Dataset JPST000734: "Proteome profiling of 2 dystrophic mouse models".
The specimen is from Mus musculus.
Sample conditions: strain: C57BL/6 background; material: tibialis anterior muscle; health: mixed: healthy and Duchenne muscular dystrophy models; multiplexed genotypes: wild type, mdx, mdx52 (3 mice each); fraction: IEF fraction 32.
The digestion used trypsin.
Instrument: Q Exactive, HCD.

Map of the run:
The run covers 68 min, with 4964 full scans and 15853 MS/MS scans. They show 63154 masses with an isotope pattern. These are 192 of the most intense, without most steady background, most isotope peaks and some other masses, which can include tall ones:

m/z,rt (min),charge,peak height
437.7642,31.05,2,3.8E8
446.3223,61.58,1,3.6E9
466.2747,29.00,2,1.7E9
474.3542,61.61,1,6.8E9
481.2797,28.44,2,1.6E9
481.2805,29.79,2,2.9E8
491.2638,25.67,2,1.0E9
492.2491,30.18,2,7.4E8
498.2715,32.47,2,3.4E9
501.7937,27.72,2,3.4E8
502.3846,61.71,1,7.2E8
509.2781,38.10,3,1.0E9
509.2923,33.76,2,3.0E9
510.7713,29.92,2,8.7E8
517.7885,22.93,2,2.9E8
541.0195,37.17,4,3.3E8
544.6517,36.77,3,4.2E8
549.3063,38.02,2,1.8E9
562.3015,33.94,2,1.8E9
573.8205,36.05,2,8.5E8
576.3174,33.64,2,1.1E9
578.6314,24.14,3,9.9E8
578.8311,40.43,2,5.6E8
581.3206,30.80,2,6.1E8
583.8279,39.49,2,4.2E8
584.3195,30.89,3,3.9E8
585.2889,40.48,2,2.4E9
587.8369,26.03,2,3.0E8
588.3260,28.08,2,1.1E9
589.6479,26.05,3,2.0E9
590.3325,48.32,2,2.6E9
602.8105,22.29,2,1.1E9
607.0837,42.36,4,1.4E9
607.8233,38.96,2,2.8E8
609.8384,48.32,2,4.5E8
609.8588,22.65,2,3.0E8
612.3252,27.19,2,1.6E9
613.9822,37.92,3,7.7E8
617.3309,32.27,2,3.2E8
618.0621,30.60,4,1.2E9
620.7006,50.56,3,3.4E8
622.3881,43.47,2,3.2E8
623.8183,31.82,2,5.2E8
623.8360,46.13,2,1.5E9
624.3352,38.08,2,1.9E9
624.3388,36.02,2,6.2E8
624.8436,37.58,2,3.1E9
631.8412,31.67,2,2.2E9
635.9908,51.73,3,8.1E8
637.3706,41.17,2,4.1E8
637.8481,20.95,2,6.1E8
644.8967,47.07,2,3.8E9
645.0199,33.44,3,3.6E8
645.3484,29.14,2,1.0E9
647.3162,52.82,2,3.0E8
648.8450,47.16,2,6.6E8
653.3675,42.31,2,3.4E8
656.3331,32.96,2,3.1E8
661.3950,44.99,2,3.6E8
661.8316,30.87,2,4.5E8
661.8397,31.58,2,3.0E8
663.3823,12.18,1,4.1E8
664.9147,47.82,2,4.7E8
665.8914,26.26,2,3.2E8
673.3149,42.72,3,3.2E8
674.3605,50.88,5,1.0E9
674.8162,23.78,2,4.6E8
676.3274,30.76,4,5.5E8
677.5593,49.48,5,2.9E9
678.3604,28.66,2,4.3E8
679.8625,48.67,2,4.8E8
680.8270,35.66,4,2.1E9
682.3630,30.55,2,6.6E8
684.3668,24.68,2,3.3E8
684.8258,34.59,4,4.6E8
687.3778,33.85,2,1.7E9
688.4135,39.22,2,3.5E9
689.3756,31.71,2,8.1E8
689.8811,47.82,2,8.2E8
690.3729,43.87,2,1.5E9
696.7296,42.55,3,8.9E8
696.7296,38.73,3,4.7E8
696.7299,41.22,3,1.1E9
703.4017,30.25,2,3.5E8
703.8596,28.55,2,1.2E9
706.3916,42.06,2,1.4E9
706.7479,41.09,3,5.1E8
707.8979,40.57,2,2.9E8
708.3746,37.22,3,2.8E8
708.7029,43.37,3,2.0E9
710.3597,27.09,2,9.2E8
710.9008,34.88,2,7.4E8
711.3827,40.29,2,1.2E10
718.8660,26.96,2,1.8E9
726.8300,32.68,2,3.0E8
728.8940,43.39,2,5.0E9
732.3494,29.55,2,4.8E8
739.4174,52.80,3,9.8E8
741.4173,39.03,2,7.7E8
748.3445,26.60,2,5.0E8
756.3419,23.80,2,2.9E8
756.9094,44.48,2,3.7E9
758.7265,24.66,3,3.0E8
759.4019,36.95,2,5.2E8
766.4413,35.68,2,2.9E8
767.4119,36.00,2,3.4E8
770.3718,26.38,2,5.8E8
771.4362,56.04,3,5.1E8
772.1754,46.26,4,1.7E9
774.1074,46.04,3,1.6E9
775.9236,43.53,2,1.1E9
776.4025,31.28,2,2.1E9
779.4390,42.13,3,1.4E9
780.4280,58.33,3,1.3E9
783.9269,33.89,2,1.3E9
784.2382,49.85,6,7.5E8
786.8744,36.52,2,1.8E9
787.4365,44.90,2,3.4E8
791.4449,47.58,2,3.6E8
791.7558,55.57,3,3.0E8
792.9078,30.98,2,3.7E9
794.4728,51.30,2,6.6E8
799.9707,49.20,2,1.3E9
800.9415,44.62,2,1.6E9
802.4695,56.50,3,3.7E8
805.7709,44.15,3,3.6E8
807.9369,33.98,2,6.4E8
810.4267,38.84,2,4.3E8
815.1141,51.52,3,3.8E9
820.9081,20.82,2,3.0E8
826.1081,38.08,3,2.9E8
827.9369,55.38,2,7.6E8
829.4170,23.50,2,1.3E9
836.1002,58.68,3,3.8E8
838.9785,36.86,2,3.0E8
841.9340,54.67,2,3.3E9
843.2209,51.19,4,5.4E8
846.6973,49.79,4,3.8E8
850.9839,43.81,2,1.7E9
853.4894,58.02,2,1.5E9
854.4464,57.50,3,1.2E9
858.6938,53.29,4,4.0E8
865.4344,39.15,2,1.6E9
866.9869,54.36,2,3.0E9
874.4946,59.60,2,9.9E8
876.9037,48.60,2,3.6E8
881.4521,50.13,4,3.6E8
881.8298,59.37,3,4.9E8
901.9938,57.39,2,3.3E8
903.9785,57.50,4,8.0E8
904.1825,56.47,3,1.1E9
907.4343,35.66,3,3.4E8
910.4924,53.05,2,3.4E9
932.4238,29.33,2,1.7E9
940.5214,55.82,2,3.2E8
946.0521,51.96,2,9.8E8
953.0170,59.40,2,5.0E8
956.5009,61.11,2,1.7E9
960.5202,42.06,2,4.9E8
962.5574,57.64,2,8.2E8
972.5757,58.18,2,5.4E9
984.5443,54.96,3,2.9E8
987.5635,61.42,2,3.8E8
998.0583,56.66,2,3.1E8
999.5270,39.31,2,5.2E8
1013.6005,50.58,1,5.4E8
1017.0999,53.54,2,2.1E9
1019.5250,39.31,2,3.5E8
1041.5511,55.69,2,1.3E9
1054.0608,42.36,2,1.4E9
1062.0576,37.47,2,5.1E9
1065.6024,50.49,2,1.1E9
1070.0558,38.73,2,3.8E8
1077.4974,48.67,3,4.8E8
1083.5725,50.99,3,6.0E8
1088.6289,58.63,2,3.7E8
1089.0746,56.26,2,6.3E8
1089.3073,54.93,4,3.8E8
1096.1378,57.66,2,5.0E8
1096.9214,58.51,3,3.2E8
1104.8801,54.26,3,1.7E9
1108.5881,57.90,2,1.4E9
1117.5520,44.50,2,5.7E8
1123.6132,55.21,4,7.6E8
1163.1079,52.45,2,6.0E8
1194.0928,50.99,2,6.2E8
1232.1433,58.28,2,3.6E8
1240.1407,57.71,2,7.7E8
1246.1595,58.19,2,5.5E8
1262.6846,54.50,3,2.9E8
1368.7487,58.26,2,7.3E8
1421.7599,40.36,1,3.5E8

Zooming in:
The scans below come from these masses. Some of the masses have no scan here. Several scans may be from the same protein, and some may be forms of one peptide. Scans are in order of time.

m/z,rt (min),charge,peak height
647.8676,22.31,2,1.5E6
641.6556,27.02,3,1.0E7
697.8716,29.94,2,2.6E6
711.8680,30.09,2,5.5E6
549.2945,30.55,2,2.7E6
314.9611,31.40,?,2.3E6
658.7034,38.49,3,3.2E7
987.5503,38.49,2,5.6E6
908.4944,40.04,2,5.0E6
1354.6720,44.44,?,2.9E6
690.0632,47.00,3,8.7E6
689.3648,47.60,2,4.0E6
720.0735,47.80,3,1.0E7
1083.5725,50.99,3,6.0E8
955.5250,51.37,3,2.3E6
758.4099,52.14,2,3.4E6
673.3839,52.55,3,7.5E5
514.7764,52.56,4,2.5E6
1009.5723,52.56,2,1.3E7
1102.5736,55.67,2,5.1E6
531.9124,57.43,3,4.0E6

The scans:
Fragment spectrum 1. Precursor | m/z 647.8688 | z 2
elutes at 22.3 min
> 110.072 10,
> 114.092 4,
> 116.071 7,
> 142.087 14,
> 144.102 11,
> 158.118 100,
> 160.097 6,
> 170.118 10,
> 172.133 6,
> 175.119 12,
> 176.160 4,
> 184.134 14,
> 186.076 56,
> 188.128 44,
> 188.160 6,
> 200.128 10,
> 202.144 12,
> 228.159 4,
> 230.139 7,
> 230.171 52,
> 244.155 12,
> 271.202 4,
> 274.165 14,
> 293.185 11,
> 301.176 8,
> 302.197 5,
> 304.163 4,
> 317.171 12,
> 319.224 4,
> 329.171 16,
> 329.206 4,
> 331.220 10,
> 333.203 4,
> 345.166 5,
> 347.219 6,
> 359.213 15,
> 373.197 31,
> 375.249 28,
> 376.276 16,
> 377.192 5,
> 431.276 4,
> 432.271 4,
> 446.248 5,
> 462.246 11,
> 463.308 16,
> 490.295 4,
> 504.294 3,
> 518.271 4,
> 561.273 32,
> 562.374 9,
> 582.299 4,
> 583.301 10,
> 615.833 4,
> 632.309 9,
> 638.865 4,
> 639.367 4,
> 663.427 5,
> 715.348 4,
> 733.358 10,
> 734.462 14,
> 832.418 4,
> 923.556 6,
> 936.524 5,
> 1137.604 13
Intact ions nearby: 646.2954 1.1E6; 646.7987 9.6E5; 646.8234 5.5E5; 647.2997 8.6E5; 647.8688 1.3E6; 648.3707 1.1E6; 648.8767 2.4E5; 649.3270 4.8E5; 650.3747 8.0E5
Putative IDs:
#1 (tmt)-ESDATVSK(tmt) (prob. 99%)
Peaks accounted for: y1 = 376.276, y2 = 463.308, y3 = 562.374, y4 = 663.427, y5 = 734.462, y7 = 936.524, b1 = 359.213, b2 = 446.248, b3 = 561.273, b4 = 632.309, b5 = 733.358, b6 = 832.418, b5-H2O = 715.348, a1 = 331.220, parent-H2O++ = 638.865, cleaved tag = 230.171, parent-H2O++ 13C = 639.367

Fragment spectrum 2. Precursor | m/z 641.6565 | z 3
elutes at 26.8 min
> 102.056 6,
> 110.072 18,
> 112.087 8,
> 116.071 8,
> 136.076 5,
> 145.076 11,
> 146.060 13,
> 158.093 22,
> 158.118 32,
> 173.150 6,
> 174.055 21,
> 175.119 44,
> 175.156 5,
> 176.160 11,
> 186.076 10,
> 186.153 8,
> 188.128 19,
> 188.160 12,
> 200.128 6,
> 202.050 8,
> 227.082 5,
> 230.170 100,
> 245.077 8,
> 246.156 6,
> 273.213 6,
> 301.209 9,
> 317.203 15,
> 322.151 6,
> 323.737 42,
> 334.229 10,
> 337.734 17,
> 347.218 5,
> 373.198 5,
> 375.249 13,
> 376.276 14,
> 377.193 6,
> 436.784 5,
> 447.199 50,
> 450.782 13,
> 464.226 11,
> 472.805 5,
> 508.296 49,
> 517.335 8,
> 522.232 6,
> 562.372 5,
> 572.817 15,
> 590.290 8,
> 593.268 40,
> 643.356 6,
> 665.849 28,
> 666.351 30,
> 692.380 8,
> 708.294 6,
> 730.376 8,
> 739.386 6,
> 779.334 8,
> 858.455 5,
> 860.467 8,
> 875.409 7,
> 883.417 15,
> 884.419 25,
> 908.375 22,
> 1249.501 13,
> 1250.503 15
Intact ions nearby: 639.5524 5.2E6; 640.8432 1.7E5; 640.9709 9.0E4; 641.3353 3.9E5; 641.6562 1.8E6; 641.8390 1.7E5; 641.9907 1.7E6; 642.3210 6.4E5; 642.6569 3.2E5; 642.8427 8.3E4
Putative IDs: unidentified

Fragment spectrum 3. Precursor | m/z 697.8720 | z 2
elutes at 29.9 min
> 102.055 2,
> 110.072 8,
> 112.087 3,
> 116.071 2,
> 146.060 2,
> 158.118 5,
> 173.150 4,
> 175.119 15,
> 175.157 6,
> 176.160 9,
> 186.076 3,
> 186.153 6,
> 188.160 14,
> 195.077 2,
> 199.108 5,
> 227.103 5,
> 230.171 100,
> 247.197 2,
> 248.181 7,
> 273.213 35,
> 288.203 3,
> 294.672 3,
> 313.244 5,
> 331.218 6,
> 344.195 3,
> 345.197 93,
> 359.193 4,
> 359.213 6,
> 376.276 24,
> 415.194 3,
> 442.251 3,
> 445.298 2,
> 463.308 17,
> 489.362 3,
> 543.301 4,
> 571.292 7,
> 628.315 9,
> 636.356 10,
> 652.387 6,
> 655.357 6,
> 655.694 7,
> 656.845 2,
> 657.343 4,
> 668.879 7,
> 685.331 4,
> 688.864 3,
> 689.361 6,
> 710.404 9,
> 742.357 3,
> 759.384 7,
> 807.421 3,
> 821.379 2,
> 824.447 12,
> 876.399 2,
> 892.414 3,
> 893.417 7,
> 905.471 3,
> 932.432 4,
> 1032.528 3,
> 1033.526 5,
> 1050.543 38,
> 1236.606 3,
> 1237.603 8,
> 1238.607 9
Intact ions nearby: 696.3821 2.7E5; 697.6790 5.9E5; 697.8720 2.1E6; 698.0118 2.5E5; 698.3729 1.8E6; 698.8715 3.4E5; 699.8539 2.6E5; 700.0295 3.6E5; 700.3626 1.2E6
Putative IDs:
#1 (tmt)-DPENGW(kyn)SK(tmt) (prob. 90%)
Peaks accounted for: y1 = 376.276, y2 = 463.308, y4 = 710.404, y5 = 824.447, y7 = 1050.543, b1 = 345.197, b2 = 442.251, b3 = 571.292, b4 = 685.331, b5 = 742.357, b6 = 932.432, y2-H2O = 445.298, y3-NH3 = 636.356, y5-NH3 = 807.421, y7-H2O = 1032.528, a3 = 543.301, a4 = 657.343, parent-H2O++ = 688.864, parent-NH3++ = 689.361, internal PE-CO = 199.108, internal PE = 227.103, E immonium = 102.055, cleaved tag = 230.171

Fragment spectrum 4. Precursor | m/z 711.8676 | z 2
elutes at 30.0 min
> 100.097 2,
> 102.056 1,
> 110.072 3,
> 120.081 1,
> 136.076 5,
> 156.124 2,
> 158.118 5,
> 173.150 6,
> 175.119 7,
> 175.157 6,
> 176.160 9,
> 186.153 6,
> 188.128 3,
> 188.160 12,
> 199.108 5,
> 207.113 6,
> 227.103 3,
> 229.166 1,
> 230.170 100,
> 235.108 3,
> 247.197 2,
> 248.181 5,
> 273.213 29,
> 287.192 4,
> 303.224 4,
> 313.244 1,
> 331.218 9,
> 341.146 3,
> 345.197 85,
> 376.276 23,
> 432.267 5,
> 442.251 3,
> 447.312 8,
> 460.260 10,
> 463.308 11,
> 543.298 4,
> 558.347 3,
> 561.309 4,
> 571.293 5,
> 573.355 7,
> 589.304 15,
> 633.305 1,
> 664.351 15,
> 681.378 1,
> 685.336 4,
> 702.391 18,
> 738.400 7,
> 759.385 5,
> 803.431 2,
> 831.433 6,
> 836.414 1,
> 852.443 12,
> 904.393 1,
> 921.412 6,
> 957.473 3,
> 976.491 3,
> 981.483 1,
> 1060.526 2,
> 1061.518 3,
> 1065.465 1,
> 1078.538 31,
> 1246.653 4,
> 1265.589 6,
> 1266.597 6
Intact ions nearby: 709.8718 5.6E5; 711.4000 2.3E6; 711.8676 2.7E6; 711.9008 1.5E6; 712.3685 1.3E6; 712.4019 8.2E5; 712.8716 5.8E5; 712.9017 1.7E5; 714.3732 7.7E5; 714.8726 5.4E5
Compared with scan 3, this peptide measures about 27.99 Da heavier. Recurring here: that scan's b1, b2, b3, b4, y1 and y2. Moved by the same mass: that scan's y4 to 738.400, y5 to 852.443, y7 to 1078.538.
Putative IDs:
#1 (tmt)-DPENGW(diox)SK(tmt) (prob. 90%)
Peaks accounted for: y1 = 376.276, y2 = 463.308, y3 = 681.378, y4 = 738.400, y5 = 852.443, y6 = 981.483, y7 = 1078.538, b1 = 345.197, b2 = 442.251, b3 = 571.293, b4 = 685.336, y3-NH3 = 664.351, y7-H2O = 1060.526, y7-NH3 = 1061.518, a3 = 543.298, internal PEN = 341.146, E immonium = 102.056, cleaved tag = 230.170

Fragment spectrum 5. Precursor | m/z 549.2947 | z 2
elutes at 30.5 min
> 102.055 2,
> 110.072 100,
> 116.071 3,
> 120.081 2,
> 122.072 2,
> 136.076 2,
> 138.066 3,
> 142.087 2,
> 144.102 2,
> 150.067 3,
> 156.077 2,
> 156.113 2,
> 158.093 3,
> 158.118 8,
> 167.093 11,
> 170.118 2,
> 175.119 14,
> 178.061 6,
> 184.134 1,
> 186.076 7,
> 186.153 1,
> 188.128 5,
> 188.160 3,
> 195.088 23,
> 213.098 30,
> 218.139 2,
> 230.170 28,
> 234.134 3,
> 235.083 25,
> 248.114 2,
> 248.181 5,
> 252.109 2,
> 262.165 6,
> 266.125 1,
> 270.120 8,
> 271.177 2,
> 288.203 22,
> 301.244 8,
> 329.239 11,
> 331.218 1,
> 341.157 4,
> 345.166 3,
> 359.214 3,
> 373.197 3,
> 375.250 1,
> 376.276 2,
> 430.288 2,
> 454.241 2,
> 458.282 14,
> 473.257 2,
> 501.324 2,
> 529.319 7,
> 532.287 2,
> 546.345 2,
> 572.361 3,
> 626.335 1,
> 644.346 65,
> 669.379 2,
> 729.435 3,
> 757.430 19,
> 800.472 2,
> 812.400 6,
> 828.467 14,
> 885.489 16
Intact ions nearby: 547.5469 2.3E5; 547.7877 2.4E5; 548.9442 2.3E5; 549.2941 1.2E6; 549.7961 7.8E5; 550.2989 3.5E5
Putative IDs:
#1 (tmt)-VEADLAGHG (prob. 90%)
#2 (tmt)-VEADIAGHG (prob. 5%)
The I/L forms fit the peaks equally well.
Peaks accounted for, assuming the first: y2 = 213.098, y3 = 270.120, y4 = 341.157, y5 = 454.241, b1 = 329.239, b2 = 458.282, b3 = 529.319, b4 = 644.346, b5 = 757.430, b6 = 828.467, b7 = 885.489, y2-H2O = 195.088, y3-H2O = 252.109, b4-H2O = 626.335, a1 = 301.244, a2 = 430.288, a3 = 501.324, a5 = 729.435, a6 = 800.472, internal AGH = 266.125, E immonium = 102.055, H immonium = 110.072, cleaved tag = 230.170

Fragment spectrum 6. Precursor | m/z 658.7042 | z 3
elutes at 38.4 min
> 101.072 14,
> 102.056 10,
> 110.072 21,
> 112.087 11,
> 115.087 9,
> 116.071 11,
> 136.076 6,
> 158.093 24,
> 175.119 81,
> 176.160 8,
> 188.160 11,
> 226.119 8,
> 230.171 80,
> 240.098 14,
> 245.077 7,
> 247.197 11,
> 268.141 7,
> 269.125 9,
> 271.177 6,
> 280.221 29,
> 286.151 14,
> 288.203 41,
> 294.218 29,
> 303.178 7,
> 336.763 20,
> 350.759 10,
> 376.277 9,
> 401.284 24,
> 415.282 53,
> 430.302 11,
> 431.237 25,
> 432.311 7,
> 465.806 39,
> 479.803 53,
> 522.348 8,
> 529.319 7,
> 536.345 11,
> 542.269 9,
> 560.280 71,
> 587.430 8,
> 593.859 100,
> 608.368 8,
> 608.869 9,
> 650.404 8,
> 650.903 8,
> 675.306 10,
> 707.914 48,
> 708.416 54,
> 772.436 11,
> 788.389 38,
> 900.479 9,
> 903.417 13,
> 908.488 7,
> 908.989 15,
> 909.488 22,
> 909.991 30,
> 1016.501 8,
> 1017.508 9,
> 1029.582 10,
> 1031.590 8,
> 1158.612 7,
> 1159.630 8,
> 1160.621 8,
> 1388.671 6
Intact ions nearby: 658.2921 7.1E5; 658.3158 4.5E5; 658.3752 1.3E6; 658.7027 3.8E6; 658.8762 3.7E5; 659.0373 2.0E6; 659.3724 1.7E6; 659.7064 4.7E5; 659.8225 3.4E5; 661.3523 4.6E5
Putative IDs:
#1 (tmt)-K(tmt)LEELDLDEQQR (prob. 99%)
Peaks accounted for: y1 = 175.119, y2 = 303.178, y3 = 431.237, y4 = 560.280, y5 = 675.306, y6 = 788.389, y7 = 903.417, y8 = 1016.501, b1 = 587.430, b1++ = 294.218, b2++ = 350.759, b3++ = 415.282, b4++ = 479.803, b5++ = 536.345, b6++ = 593.859, b7++ = 650.404, b8++ = 707.914, b9++ = 772.436, y1-NH3 = 158.093, y2-NH3 = 286.151, y4-H2O = 542.269, internal DE = 245.077, Q immonium = 101.072, E immonium = 102.056, R-NH3 immonium = 112.087, cleaved tag = 230.171, b7++ 13C = 650.903, b8++ 13C = 708.416, y8 13C = 1017.508

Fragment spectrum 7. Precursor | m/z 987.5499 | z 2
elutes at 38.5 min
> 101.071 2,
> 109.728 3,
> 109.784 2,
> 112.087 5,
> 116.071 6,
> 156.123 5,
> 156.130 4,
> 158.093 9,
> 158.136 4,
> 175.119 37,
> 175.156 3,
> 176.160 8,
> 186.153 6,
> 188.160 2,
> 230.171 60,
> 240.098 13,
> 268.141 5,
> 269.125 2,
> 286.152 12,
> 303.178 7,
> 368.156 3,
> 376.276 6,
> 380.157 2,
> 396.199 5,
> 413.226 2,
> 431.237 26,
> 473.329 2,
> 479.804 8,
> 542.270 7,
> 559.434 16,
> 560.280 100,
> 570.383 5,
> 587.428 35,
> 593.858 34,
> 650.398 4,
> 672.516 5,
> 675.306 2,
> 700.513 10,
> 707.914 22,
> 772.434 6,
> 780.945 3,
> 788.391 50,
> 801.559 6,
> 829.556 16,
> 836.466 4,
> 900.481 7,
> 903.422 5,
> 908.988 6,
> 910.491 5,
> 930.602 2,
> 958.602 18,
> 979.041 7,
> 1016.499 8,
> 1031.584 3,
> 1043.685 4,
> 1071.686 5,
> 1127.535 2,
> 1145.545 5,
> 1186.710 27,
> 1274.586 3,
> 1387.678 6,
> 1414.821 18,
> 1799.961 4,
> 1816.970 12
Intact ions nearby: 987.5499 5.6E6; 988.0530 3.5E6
The same neutral mass as scan 6, at another charge and at about the same time. The peaks in common include that scan's y1, y2, y3, y4, y5, y6, y7 and y8.
Putative IDs:
#1 (tmt)-K(tmt)LEELDLDEQQR (prob. 99%)
Peaks accounted for: y1 = 175.119, y2 = 303.178, y3 = 431.237, y4 = 560.280, y5 = 675.306, y6 = 788.391, y7 = 903.422, y8 = 1016.499, y9 = 1145.545, y10 = 1274.586, y11 = 1387.678, b1 = 587.428, b2 = 700.513, b3 = 829.556, b4 = 958.602, b5 = 1071.686, b6 = 1186.710, b6++ = 593.858, b7++ = 650.398, b8 = 1414.821, b8++ = 707.914, b9++ = 772.434, b10++ = 836.466, y1-NH3 = 158.093, y2-NH3 = 286.152, y3-H2O = 413.226, y4-H2O = 542.270, y9-H2O = 1127.535, a1 = 559.434, a2 = 672.516, a3 = 801.559, a4 = 930.602, a5 = 1043.685, parent-NH3++ = 979.041, Q immonium = 101.071, R-NH3 immonium = 112.087, cleaved tag = 230.171

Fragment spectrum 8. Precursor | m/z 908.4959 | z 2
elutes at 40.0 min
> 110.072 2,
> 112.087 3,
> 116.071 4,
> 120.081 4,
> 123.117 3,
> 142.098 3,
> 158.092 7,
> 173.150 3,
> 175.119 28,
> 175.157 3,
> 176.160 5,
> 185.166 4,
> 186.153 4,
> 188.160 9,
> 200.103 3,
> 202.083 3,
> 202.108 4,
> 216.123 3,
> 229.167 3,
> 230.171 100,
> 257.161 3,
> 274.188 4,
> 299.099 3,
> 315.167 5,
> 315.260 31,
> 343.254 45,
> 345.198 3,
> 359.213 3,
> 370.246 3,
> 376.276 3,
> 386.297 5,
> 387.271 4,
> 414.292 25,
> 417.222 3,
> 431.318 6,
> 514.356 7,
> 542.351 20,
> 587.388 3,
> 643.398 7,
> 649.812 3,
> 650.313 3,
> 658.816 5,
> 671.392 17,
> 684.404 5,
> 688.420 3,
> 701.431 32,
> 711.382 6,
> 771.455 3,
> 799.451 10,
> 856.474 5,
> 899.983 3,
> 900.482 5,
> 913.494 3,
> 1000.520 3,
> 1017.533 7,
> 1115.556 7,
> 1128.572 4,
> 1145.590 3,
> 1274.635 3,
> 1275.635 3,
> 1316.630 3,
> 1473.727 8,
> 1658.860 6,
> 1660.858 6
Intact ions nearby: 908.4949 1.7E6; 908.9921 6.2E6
Putative IDs:
#1 (tmt)-LAQEQGGSDNSLLVR (prob. 99%)
Peaks accounted for: y1 = 175.119, y2 = 274.188, y3 = 387.271, y5 = 587.388, y6 = 701.431, y10 = 1017.533, y11 = 1145.590, y12 = 1274.635, y14 = 1473.727, b1 = 343.254, b2 = 414.292, b3 = 542.351, b4 = 671.392, b5 = 799.451, b6 = 856.474, b7 = 913.494, b8 = 1000.520, b9 = 1115.556, b11 = 1316.630, y1-NH3 = 158.092, y2-NH3 = 257.161, y3-NH3 = 370.246, y6-NH3 = 684.404, y11-NH3 = 1128.572, a1 = 315.260, a2 = 386.297, a3 = 514.356, a4 = 643.398, a5 = 771.455, parent-NH3++ = 899.983, internal AQ = 200.103, internal NS = 202.083, internal NSL = 315.167, R-NH3 immonium = 112.087, cleaved tag = 230.171, parent-NH3++ 13C = 900.482, y12 13C = 1275.635

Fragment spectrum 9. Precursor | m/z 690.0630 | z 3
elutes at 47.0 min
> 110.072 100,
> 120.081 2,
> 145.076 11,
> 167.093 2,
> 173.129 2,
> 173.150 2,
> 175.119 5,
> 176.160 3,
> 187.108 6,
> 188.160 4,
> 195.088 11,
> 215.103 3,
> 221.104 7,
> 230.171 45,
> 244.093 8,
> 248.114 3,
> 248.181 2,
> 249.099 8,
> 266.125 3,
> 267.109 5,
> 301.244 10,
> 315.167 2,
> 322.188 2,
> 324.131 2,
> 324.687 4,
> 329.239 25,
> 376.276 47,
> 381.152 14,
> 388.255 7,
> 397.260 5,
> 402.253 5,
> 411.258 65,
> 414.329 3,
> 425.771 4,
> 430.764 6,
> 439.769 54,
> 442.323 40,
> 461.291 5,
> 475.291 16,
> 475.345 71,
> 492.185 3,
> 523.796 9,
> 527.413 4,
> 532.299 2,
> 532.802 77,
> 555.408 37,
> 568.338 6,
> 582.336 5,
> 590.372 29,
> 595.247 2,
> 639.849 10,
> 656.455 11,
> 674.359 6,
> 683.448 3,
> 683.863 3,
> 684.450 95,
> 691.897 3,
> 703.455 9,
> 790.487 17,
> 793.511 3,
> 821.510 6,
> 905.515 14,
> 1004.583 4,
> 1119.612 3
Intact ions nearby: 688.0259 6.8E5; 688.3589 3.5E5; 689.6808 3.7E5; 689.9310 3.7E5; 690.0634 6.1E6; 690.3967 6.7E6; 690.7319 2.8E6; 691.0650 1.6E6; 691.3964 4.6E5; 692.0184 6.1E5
Putative IDs:
#1 (tmt)-VLLEHGADVDSLDVK(tmt) (prob. 99%)
Peaks accounted for: y1 = 376.276, y2 = 475.345, y3 = 590.372, y4 = 703.455, y5 = 790.487, y6 = 905.515, y7 = 1004.583, y8 = 1119.612, b1 = 329.239, b2 = 442.323, b3 = 555.408, b4 = 684.450, b5 = 821.510, b5++ = 411.258, b6++ = 439.769, b7++ = 475.291, b8++ = 532.802, b9++ = 582.336, b10++ = 639.849, y11-H2O++ = 683.863, b5-H2O++ = 402.253, b6-H2O++ = 430.764, b8-H2O++ = 523.796, b11-H2O++ = 674.359, a1 = 301.244, a2 = 414.329, a3 = 527.413, a4 = 656.455, a5 = 793.511, internal HG-CO = 167.093, internal DV-CO = 187.108, internal HG = 195.088, internal DV = 215.103, internal GAD = 244.093, internal EH-H2O = 249.099, internal HGA = 266.125, internal EH = 267.109, internal EHG = 324.131, internal HGAD = 381.152, H immonium = 110.072, cleaved tag = 230.171

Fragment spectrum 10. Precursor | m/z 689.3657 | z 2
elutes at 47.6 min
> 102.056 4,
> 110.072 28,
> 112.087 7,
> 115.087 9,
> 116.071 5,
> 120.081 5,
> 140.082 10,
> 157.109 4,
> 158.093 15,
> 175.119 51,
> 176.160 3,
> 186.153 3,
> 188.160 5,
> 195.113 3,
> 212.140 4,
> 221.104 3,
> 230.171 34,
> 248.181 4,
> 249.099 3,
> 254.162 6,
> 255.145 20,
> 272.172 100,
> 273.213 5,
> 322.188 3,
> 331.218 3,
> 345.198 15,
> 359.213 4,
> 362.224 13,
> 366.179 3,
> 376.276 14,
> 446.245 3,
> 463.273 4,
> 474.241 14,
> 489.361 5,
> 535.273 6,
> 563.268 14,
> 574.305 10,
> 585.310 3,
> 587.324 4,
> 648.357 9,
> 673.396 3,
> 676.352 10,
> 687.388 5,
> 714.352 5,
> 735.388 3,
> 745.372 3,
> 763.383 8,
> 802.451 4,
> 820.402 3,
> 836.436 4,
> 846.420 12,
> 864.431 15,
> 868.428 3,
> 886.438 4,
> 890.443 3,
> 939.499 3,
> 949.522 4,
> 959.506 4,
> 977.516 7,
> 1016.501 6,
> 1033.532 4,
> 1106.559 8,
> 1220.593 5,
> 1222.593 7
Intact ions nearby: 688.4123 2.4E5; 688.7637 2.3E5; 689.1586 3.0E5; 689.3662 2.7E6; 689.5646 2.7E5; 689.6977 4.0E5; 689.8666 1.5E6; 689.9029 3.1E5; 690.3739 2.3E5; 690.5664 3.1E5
Putative IDs:
#1 (tmt)-DW(diox)LSTLEPR (prob. 90%)
Peaks accounted for: y1 = 175.119, y2 = 272.172, y8 = 1033.532, b1 = 345.198, b2 = 563.268, b3 = 676.352, b4 = 763.383, b5 = 864.431, b6 = 977.516, b7 = 1106.559, y1-H2O = 157.109, y1-NH3 = 158.093, y2-H2O = 254.162, y2-NH3 = 255.145, y8-NH3 = 1016.501, b4-H2O = 745.372, b5-H2O = 846.420, b6-H2O = 959.506, a2 = 535.273, a3 = 648.357, a4 = 735.388, a5 = 836.436, a6 = 949.522, E immonium = 102.056, R-NH3 immonium = 112.087, cleaved tag = 230.171

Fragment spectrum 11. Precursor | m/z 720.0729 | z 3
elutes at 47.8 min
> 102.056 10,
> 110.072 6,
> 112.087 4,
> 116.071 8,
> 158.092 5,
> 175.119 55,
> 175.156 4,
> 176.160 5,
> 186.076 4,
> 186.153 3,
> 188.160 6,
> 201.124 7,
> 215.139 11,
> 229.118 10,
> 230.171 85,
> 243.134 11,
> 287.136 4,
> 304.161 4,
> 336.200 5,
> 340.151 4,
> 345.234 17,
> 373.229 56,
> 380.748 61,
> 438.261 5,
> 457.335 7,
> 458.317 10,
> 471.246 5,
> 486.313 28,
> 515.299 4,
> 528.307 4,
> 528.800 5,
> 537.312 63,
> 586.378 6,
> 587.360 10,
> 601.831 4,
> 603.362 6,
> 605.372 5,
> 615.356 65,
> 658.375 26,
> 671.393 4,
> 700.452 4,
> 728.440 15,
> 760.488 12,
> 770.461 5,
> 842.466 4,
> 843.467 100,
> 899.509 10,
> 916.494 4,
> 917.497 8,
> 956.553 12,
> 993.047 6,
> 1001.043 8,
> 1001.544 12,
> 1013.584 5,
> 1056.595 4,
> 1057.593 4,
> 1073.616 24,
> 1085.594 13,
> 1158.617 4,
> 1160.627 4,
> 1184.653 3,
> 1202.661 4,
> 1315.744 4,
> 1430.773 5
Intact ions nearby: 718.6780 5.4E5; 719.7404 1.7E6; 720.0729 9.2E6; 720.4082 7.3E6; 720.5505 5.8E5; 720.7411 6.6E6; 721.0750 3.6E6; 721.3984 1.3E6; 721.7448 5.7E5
Putative IDs:
#1 (tmt)-E(me)IEIDIEPTDK(tmt)VER (prob. 90%)
Peaks accounted for: y1 = 175.119, y2 = 304.161, y4 = 760.488, y4++ = 380.748, y5++ = 438.261, y7 = 1073.616, y7++ = 537.312, y8 = 1202.661, y8++ = 601.831, y9 = 1315.744, y9++ = 658.375, y10 = 1430.773, b1 = 373.229, b2 = 486.313, b3 = 615.356, b4 = 728.440, b5 = 843.467, b6 = 956.553, b7 = 1085.594, y1-NH3 = 158.092, y2-NH3 = 287.136, y7-NH3 = 1056.595, y7-H2O++ = 528.307, y7-NH3++ = 528.800, y8-H2O = 1184.653, a1 = 345.234, a2 = 458.317, a3 = 587.360, a7 = 1057.593, internal ID-CO = 201.124, internal IE-CO = 215.139, internal ID = 229.118, internal IE = 243.134, internal K(tmt)V = 457.335, internal IEID = 471.246, internal K(tmt)VE = 586.378, internal PTDK(tmt) = 671.393, internal PTDK(tmt)V = 770.461, internal PTDK(tmt)VE = 899.509, E immonium = 102.056, R-NH3 immonium = 112.087, cleaved tag = 230.171

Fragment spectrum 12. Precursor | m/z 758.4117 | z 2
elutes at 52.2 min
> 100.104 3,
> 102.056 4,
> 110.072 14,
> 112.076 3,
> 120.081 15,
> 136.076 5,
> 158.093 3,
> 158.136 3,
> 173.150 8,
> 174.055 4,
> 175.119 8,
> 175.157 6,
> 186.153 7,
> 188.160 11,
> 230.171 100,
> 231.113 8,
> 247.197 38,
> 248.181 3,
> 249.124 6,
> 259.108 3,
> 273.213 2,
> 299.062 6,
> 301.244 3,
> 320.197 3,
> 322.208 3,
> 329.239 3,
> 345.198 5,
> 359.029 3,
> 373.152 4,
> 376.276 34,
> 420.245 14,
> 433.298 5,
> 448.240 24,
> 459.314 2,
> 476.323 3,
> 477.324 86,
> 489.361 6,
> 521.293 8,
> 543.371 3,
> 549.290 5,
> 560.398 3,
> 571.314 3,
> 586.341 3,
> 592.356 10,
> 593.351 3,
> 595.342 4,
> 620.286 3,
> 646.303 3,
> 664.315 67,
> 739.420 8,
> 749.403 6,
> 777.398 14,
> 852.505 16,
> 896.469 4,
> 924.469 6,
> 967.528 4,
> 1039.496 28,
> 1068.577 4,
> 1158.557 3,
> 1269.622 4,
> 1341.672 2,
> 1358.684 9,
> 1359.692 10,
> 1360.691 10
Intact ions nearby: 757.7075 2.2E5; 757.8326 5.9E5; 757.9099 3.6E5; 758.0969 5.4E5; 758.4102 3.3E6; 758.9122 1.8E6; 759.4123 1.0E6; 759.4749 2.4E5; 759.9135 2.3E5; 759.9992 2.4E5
Putative IDs:
#1 (tmt)-W(diox)TDLFDTK(tmt) (prob. 90%)
Peaks accounted for: y1 = 376.276, y2 = 477.324, y3 = 592.356, y4 = 739.420, y5 = 852.505, y6 = 967.528, y7 = 1068.577, b1 = 448.240, b2 = 549.290, b3 = 664.315, b4 = 777.398, b5 = 924.469, b6 = 1039.496, y2-H2O = 459.314, b3-H2O = 646.303, a1 = 420.245, a2 = 521.293, a5 = 896.469, parent-H2O++ = 749.403, F immonium = 120.081, cleaved tag = 230.171

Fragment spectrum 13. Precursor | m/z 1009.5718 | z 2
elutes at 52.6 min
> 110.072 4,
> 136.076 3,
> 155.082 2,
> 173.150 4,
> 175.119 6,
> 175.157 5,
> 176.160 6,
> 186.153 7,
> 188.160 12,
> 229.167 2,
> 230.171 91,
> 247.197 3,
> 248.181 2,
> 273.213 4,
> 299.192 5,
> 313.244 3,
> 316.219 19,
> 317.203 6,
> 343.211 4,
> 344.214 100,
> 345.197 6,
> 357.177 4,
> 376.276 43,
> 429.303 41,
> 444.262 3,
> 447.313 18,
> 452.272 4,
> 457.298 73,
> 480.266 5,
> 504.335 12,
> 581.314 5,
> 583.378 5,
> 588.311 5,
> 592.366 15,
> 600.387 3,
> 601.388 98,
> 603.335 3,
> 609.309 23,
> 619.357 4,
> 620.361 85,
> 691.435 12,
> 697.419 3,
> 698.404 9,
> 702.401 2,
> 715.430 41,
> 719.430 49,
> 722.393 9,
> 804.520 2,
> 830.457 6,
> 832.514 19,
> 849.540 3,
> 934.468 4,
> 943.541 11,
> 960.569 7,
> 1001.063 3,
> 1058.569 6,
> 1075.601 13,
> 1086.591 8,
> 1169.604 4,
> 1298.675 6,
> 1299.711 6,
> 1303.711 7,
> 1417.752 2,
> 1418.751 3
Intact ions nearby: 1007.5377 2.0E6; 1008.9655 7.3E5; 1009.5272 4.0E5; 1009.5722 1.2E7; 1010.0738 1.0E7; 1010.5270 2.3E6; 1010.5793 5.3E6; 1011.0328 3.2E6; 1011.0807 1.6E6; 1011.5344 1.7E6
Putative IDs:
#1 (tmt)-NIYVLQDLDNPGAK(tmt) (prob. 99%)
Peaks accounted for: y1 = 376.276, y2 = 447.313, y3 = 504.335, y4 = 601.388, y5 = 715.430, y6 = 830.457, y7 = 943.541, y8 = 1058.569, y10 = 1299.711, b1 = 344.214, b2 = 457.298, b3 = 620.361, b4 = 719.430, b5 = 832.514, b6 = 960.569, b7 = 1075.601, b9 = 1303.711, b10 = 1417.752, y4-H2O = 583.378, y5-NH3 = 698.404, y9-NH3 = 1169.604, b3-NH3 = 603.335, b4-NH3 = 702.401, a1 = 316.219, a2 = 429.303, a3 = 592.366, a4 = 691.435, a5 = 804.520, parent-NH3++ = 1001.063, internal PG = 155.082, internal LQD = 357.177, Y immonium = 136.076, cleaved tag = 230.171, b10 13C = 1418.751

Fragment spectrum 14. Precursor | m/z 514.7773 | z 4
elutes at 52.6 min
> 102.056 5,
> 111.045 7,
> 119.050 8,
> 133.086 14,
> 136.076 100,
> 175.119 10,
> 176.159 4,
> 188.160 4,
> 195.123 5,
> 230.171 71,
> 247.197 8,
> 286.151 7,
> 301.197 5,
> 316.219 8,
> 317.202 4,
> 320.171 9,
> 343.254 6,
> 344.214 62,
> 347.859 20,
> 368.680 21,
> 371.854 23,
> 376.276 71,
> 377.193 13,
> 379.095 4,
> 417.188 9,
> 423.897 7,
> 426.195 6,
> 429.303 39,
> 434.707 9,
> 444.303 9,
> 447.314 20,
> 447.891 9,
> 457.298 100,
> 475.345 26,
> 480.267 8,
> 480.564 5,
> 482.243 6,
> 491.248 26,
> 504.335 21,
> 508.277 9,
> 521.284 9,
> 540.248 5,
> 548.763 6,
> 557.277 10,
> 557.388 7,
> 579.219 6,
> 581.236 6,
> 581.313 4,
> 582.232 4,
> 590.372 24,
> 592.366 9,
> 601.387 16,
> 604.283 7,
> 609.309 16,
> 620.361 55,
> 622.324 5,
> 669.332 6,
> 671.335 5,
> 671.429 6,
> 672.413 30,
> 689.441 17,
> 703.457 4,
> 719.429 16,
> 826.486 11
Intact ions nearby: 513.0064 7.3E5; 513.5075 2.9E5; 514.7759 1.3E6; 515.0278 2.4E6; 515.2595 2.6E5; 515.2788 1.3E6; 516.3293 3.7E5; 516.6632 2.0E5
Compared with scan 13, this peptide measures about 37.95 Da heavier. Recurring here: scan 13's b1, b2, b3, b4, y1, y2, y3 and y4.
Putative IDs:
#1 (tmt)-NIYVLQDLDNPGAK(tmt) with a calcium ion in place of two protons (+37.947 Da) (unlocalised) (prob. 90%)
Peaks accounted for: y1 = 376.276, y2 = 447.314, y3 = 504.335, y4 = 601.387, y4++ = 301.197, y6++ = 434.707, y7++ = 491.248, y8++ = 548.763, y10++ = 669.332, b1 = 344.214, b2 = 457.298, b3 = 620.361, b4 = 719.429, y6-NH3++ = 426.195, y7-H2O++ = 482.243, y8-NH3++ = 540.248, y9-NH3++ = 604.283, a1 = 316.219, a2 = 429.303, a3 = 592.366, Y immonium = 136.076, cleaved tag = 230.171

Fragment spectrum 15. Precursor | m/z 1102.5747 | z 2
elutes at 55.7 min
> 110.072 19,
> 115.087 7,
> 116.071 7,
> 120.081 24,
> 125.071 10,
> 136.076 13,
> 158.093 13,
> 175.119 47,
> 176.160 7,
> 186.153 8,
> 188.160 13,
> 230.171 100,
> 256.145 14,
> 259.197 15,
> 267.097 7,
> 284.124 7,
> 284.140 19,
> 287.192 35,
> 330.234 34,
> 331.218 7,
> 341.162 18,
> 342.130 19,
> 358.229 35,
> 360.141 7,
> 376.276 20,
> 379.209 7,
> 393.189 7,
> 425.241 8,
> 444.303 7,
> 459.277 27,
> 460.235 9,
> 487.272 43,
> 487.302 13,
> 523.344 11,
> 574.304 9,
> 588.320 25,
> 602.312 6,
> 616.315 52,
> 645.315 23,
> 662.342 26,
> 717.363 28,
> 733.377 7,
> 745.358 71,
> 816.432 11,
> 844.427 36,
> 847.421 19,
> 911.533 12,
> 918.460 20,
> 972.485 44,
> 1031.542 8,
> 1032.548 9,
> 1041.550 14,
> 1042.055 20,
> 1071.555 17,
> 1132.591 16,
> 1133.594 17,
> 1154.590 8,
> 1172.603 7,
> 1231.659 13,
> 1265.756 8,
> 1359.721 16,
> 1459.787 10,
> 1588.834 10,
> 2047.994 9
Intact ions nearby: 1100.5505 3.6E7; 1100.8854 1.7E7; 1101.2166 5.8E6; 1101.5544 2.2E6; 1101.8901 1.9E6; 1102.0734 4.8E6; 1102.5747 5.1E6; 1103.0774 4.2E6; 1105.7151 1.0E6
Putative IDs:
#1 (tmt)-GAEEEVQVTLAGGAPWGFR via the M+1 peak (prob. 99%)
Peaks accounted for: y1 = 175.119, y3 = 379.209, y5 = 662.342, y6 = 733.377, y8 = 847.421, y9 = 918.460, y10 = 1031.542, y11 = 1132.591, y12 = 1231.659, y13 = 1359.721, b1 = 287.192, b2 = 358.229, b3 = 487.272, b4 = 616.315, b5 = 745.358, b6 = 844.427, b7 = 972.485, b8 = 1071.555, b9 = 1172.603, y1-NH3 = 158.093, y5-NH3 = 645.315, b9-H2O = 1154.590, a1 = 259.197, a2 = 330.234, a3 = 459.277, a4 = 588.320, a5 = 717.363, a6 = 816.432, internal PW-CO = 256.145, internal PW = 284.140, internal PWG = 341.162, F immonium = 120.081, cleaved tag = 230.171, y10 13C = 1032.548, y11 13C = 1133.594

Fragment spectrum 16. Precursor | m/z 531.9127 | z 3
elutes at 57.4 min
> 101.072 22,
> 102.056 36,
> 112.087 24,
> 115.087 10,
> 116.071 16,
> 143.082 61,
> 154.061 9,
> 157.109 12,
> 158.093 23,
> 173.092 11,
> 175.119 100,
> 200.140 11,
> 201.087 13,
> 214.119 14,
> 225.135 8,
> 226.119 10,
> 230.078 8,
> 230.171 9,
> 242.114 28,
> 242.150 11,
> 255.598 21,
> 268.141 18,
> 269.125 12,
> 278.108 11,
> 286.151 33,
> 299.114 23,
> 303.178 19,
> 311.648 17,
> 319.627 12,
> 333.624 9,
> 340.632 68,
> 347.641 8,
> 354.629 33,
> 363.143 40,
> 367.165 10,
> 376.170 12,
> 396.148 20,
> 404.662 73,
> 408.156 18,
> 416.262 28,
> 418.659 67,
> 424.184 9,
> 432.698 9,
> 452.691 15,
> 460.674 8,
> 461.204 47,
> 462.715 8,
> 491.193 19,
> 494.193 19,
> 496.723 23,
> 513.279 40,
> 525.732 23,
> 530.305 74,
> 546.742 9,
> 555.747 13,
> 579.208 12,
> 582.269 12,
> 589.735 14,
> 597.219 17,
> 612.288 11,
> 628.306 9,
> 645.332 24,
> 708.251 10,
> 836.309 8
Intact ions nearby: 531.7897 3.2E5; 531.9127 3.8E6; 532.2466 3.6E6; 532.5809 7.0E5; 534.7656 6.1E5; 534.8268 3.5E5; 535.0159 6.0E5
Putative IDs:
#1 (ac)-M(ox)GNSSATEDGGLLAGR (prob. 30%)
Peaks accounted for: y1 = 175.119, y3 = 303.178, y4 = 416.262, b8 = 836.309, y1-H2O = 157.109, y1-NH3 = 158.093, y3-NH3 = 286.151, E immonium = 102.056, R-NH3 immonium = 112.087

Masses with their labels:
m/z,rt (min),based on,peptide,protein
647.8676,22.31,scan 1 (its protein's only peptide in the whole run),(tmt)-ESDATVSK(tmt),Srek1 (rests on one peptide)
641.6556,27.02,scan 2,unknown,-
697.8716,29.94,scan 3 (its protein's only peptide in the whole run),(tmt)-DPENGW(kyn)SK(tmt),Klhl31 (rests on one peptide)
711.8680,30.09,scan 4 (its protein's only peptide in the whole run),(tmt)-DPENGW(diox)SK(tmt),Klhl31 (rests on one peptide)
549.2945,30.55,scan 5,(tmt)-VEADLAGHG,Mb
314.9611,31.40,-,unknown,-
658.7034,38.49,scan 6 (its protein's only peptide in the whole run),(tmt)-K(tmt)LEELDLDEQQR,Map2k2 (rests on one peptide)
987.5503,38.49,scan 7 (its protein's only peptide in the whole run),(tmt)-K(tmt)LEELDLDEQQR,Map2k2 (rests on one peptide)
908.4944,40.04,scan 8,(tmt)-LAQEQGGSDNSLLVR,Vps51
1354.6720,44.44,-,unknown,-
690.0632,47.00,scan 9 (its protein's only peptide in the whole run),(tmt)-VLLEHGADVDSLDVK(tmt),Asb12 (rests on one peptide)
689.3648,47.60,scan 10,(tmt)-DW(diox)LSTLEPR,Vps51
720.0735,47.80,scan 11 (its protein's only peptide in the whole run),(tmt)-E(me)IEIDIEPTDK(tmt)VER,Nedd8 (rests on one peptide)
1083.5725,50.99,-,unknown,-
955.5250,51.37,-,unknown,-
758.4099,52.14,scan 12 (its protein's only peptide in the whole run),(tmt)-W(diox)TDLFDTK(tmt),Tpp2 (rests on one peptide)
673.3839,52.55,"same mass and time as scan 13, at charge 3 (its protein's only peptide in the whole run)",(tmt)-NIYVLQDLDNPGAK(tmt),Xrcc6 (rests on one peptide)
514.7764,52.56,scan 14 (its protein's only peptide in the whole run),(tmt)-NIYVLQDLDNPGAK(tmt) + a calcium ion in place of two protons (+37.947 Da) (site open),Xrcc6 (rests on one peptide)
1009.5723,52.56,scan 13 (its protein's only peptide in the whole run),(tmt)-NIYVLQDLDNPGAK(tmt),Xrcc6 (rests on one peptide)
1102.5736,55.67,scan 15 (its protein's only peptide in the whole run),(tmt)-GAEEEVQVTLAGGAPWGFR via the M+1 peak,Synpo2l (rests on one peptide)
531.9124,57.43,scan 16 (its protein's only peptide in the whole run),(ac)-M(ox)GNSSATEDGGLLAGR (only a guess),"Drd4, if the peptide is right (rests on one peptide)"

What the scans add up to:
- Scans 8 and 10: 2 peptides of Vacuolar protein sorting-associated protein 51 homolog (Vps51, Q3UVL4). These scans cover residues 356-370 and 599-607 of its 782 residues.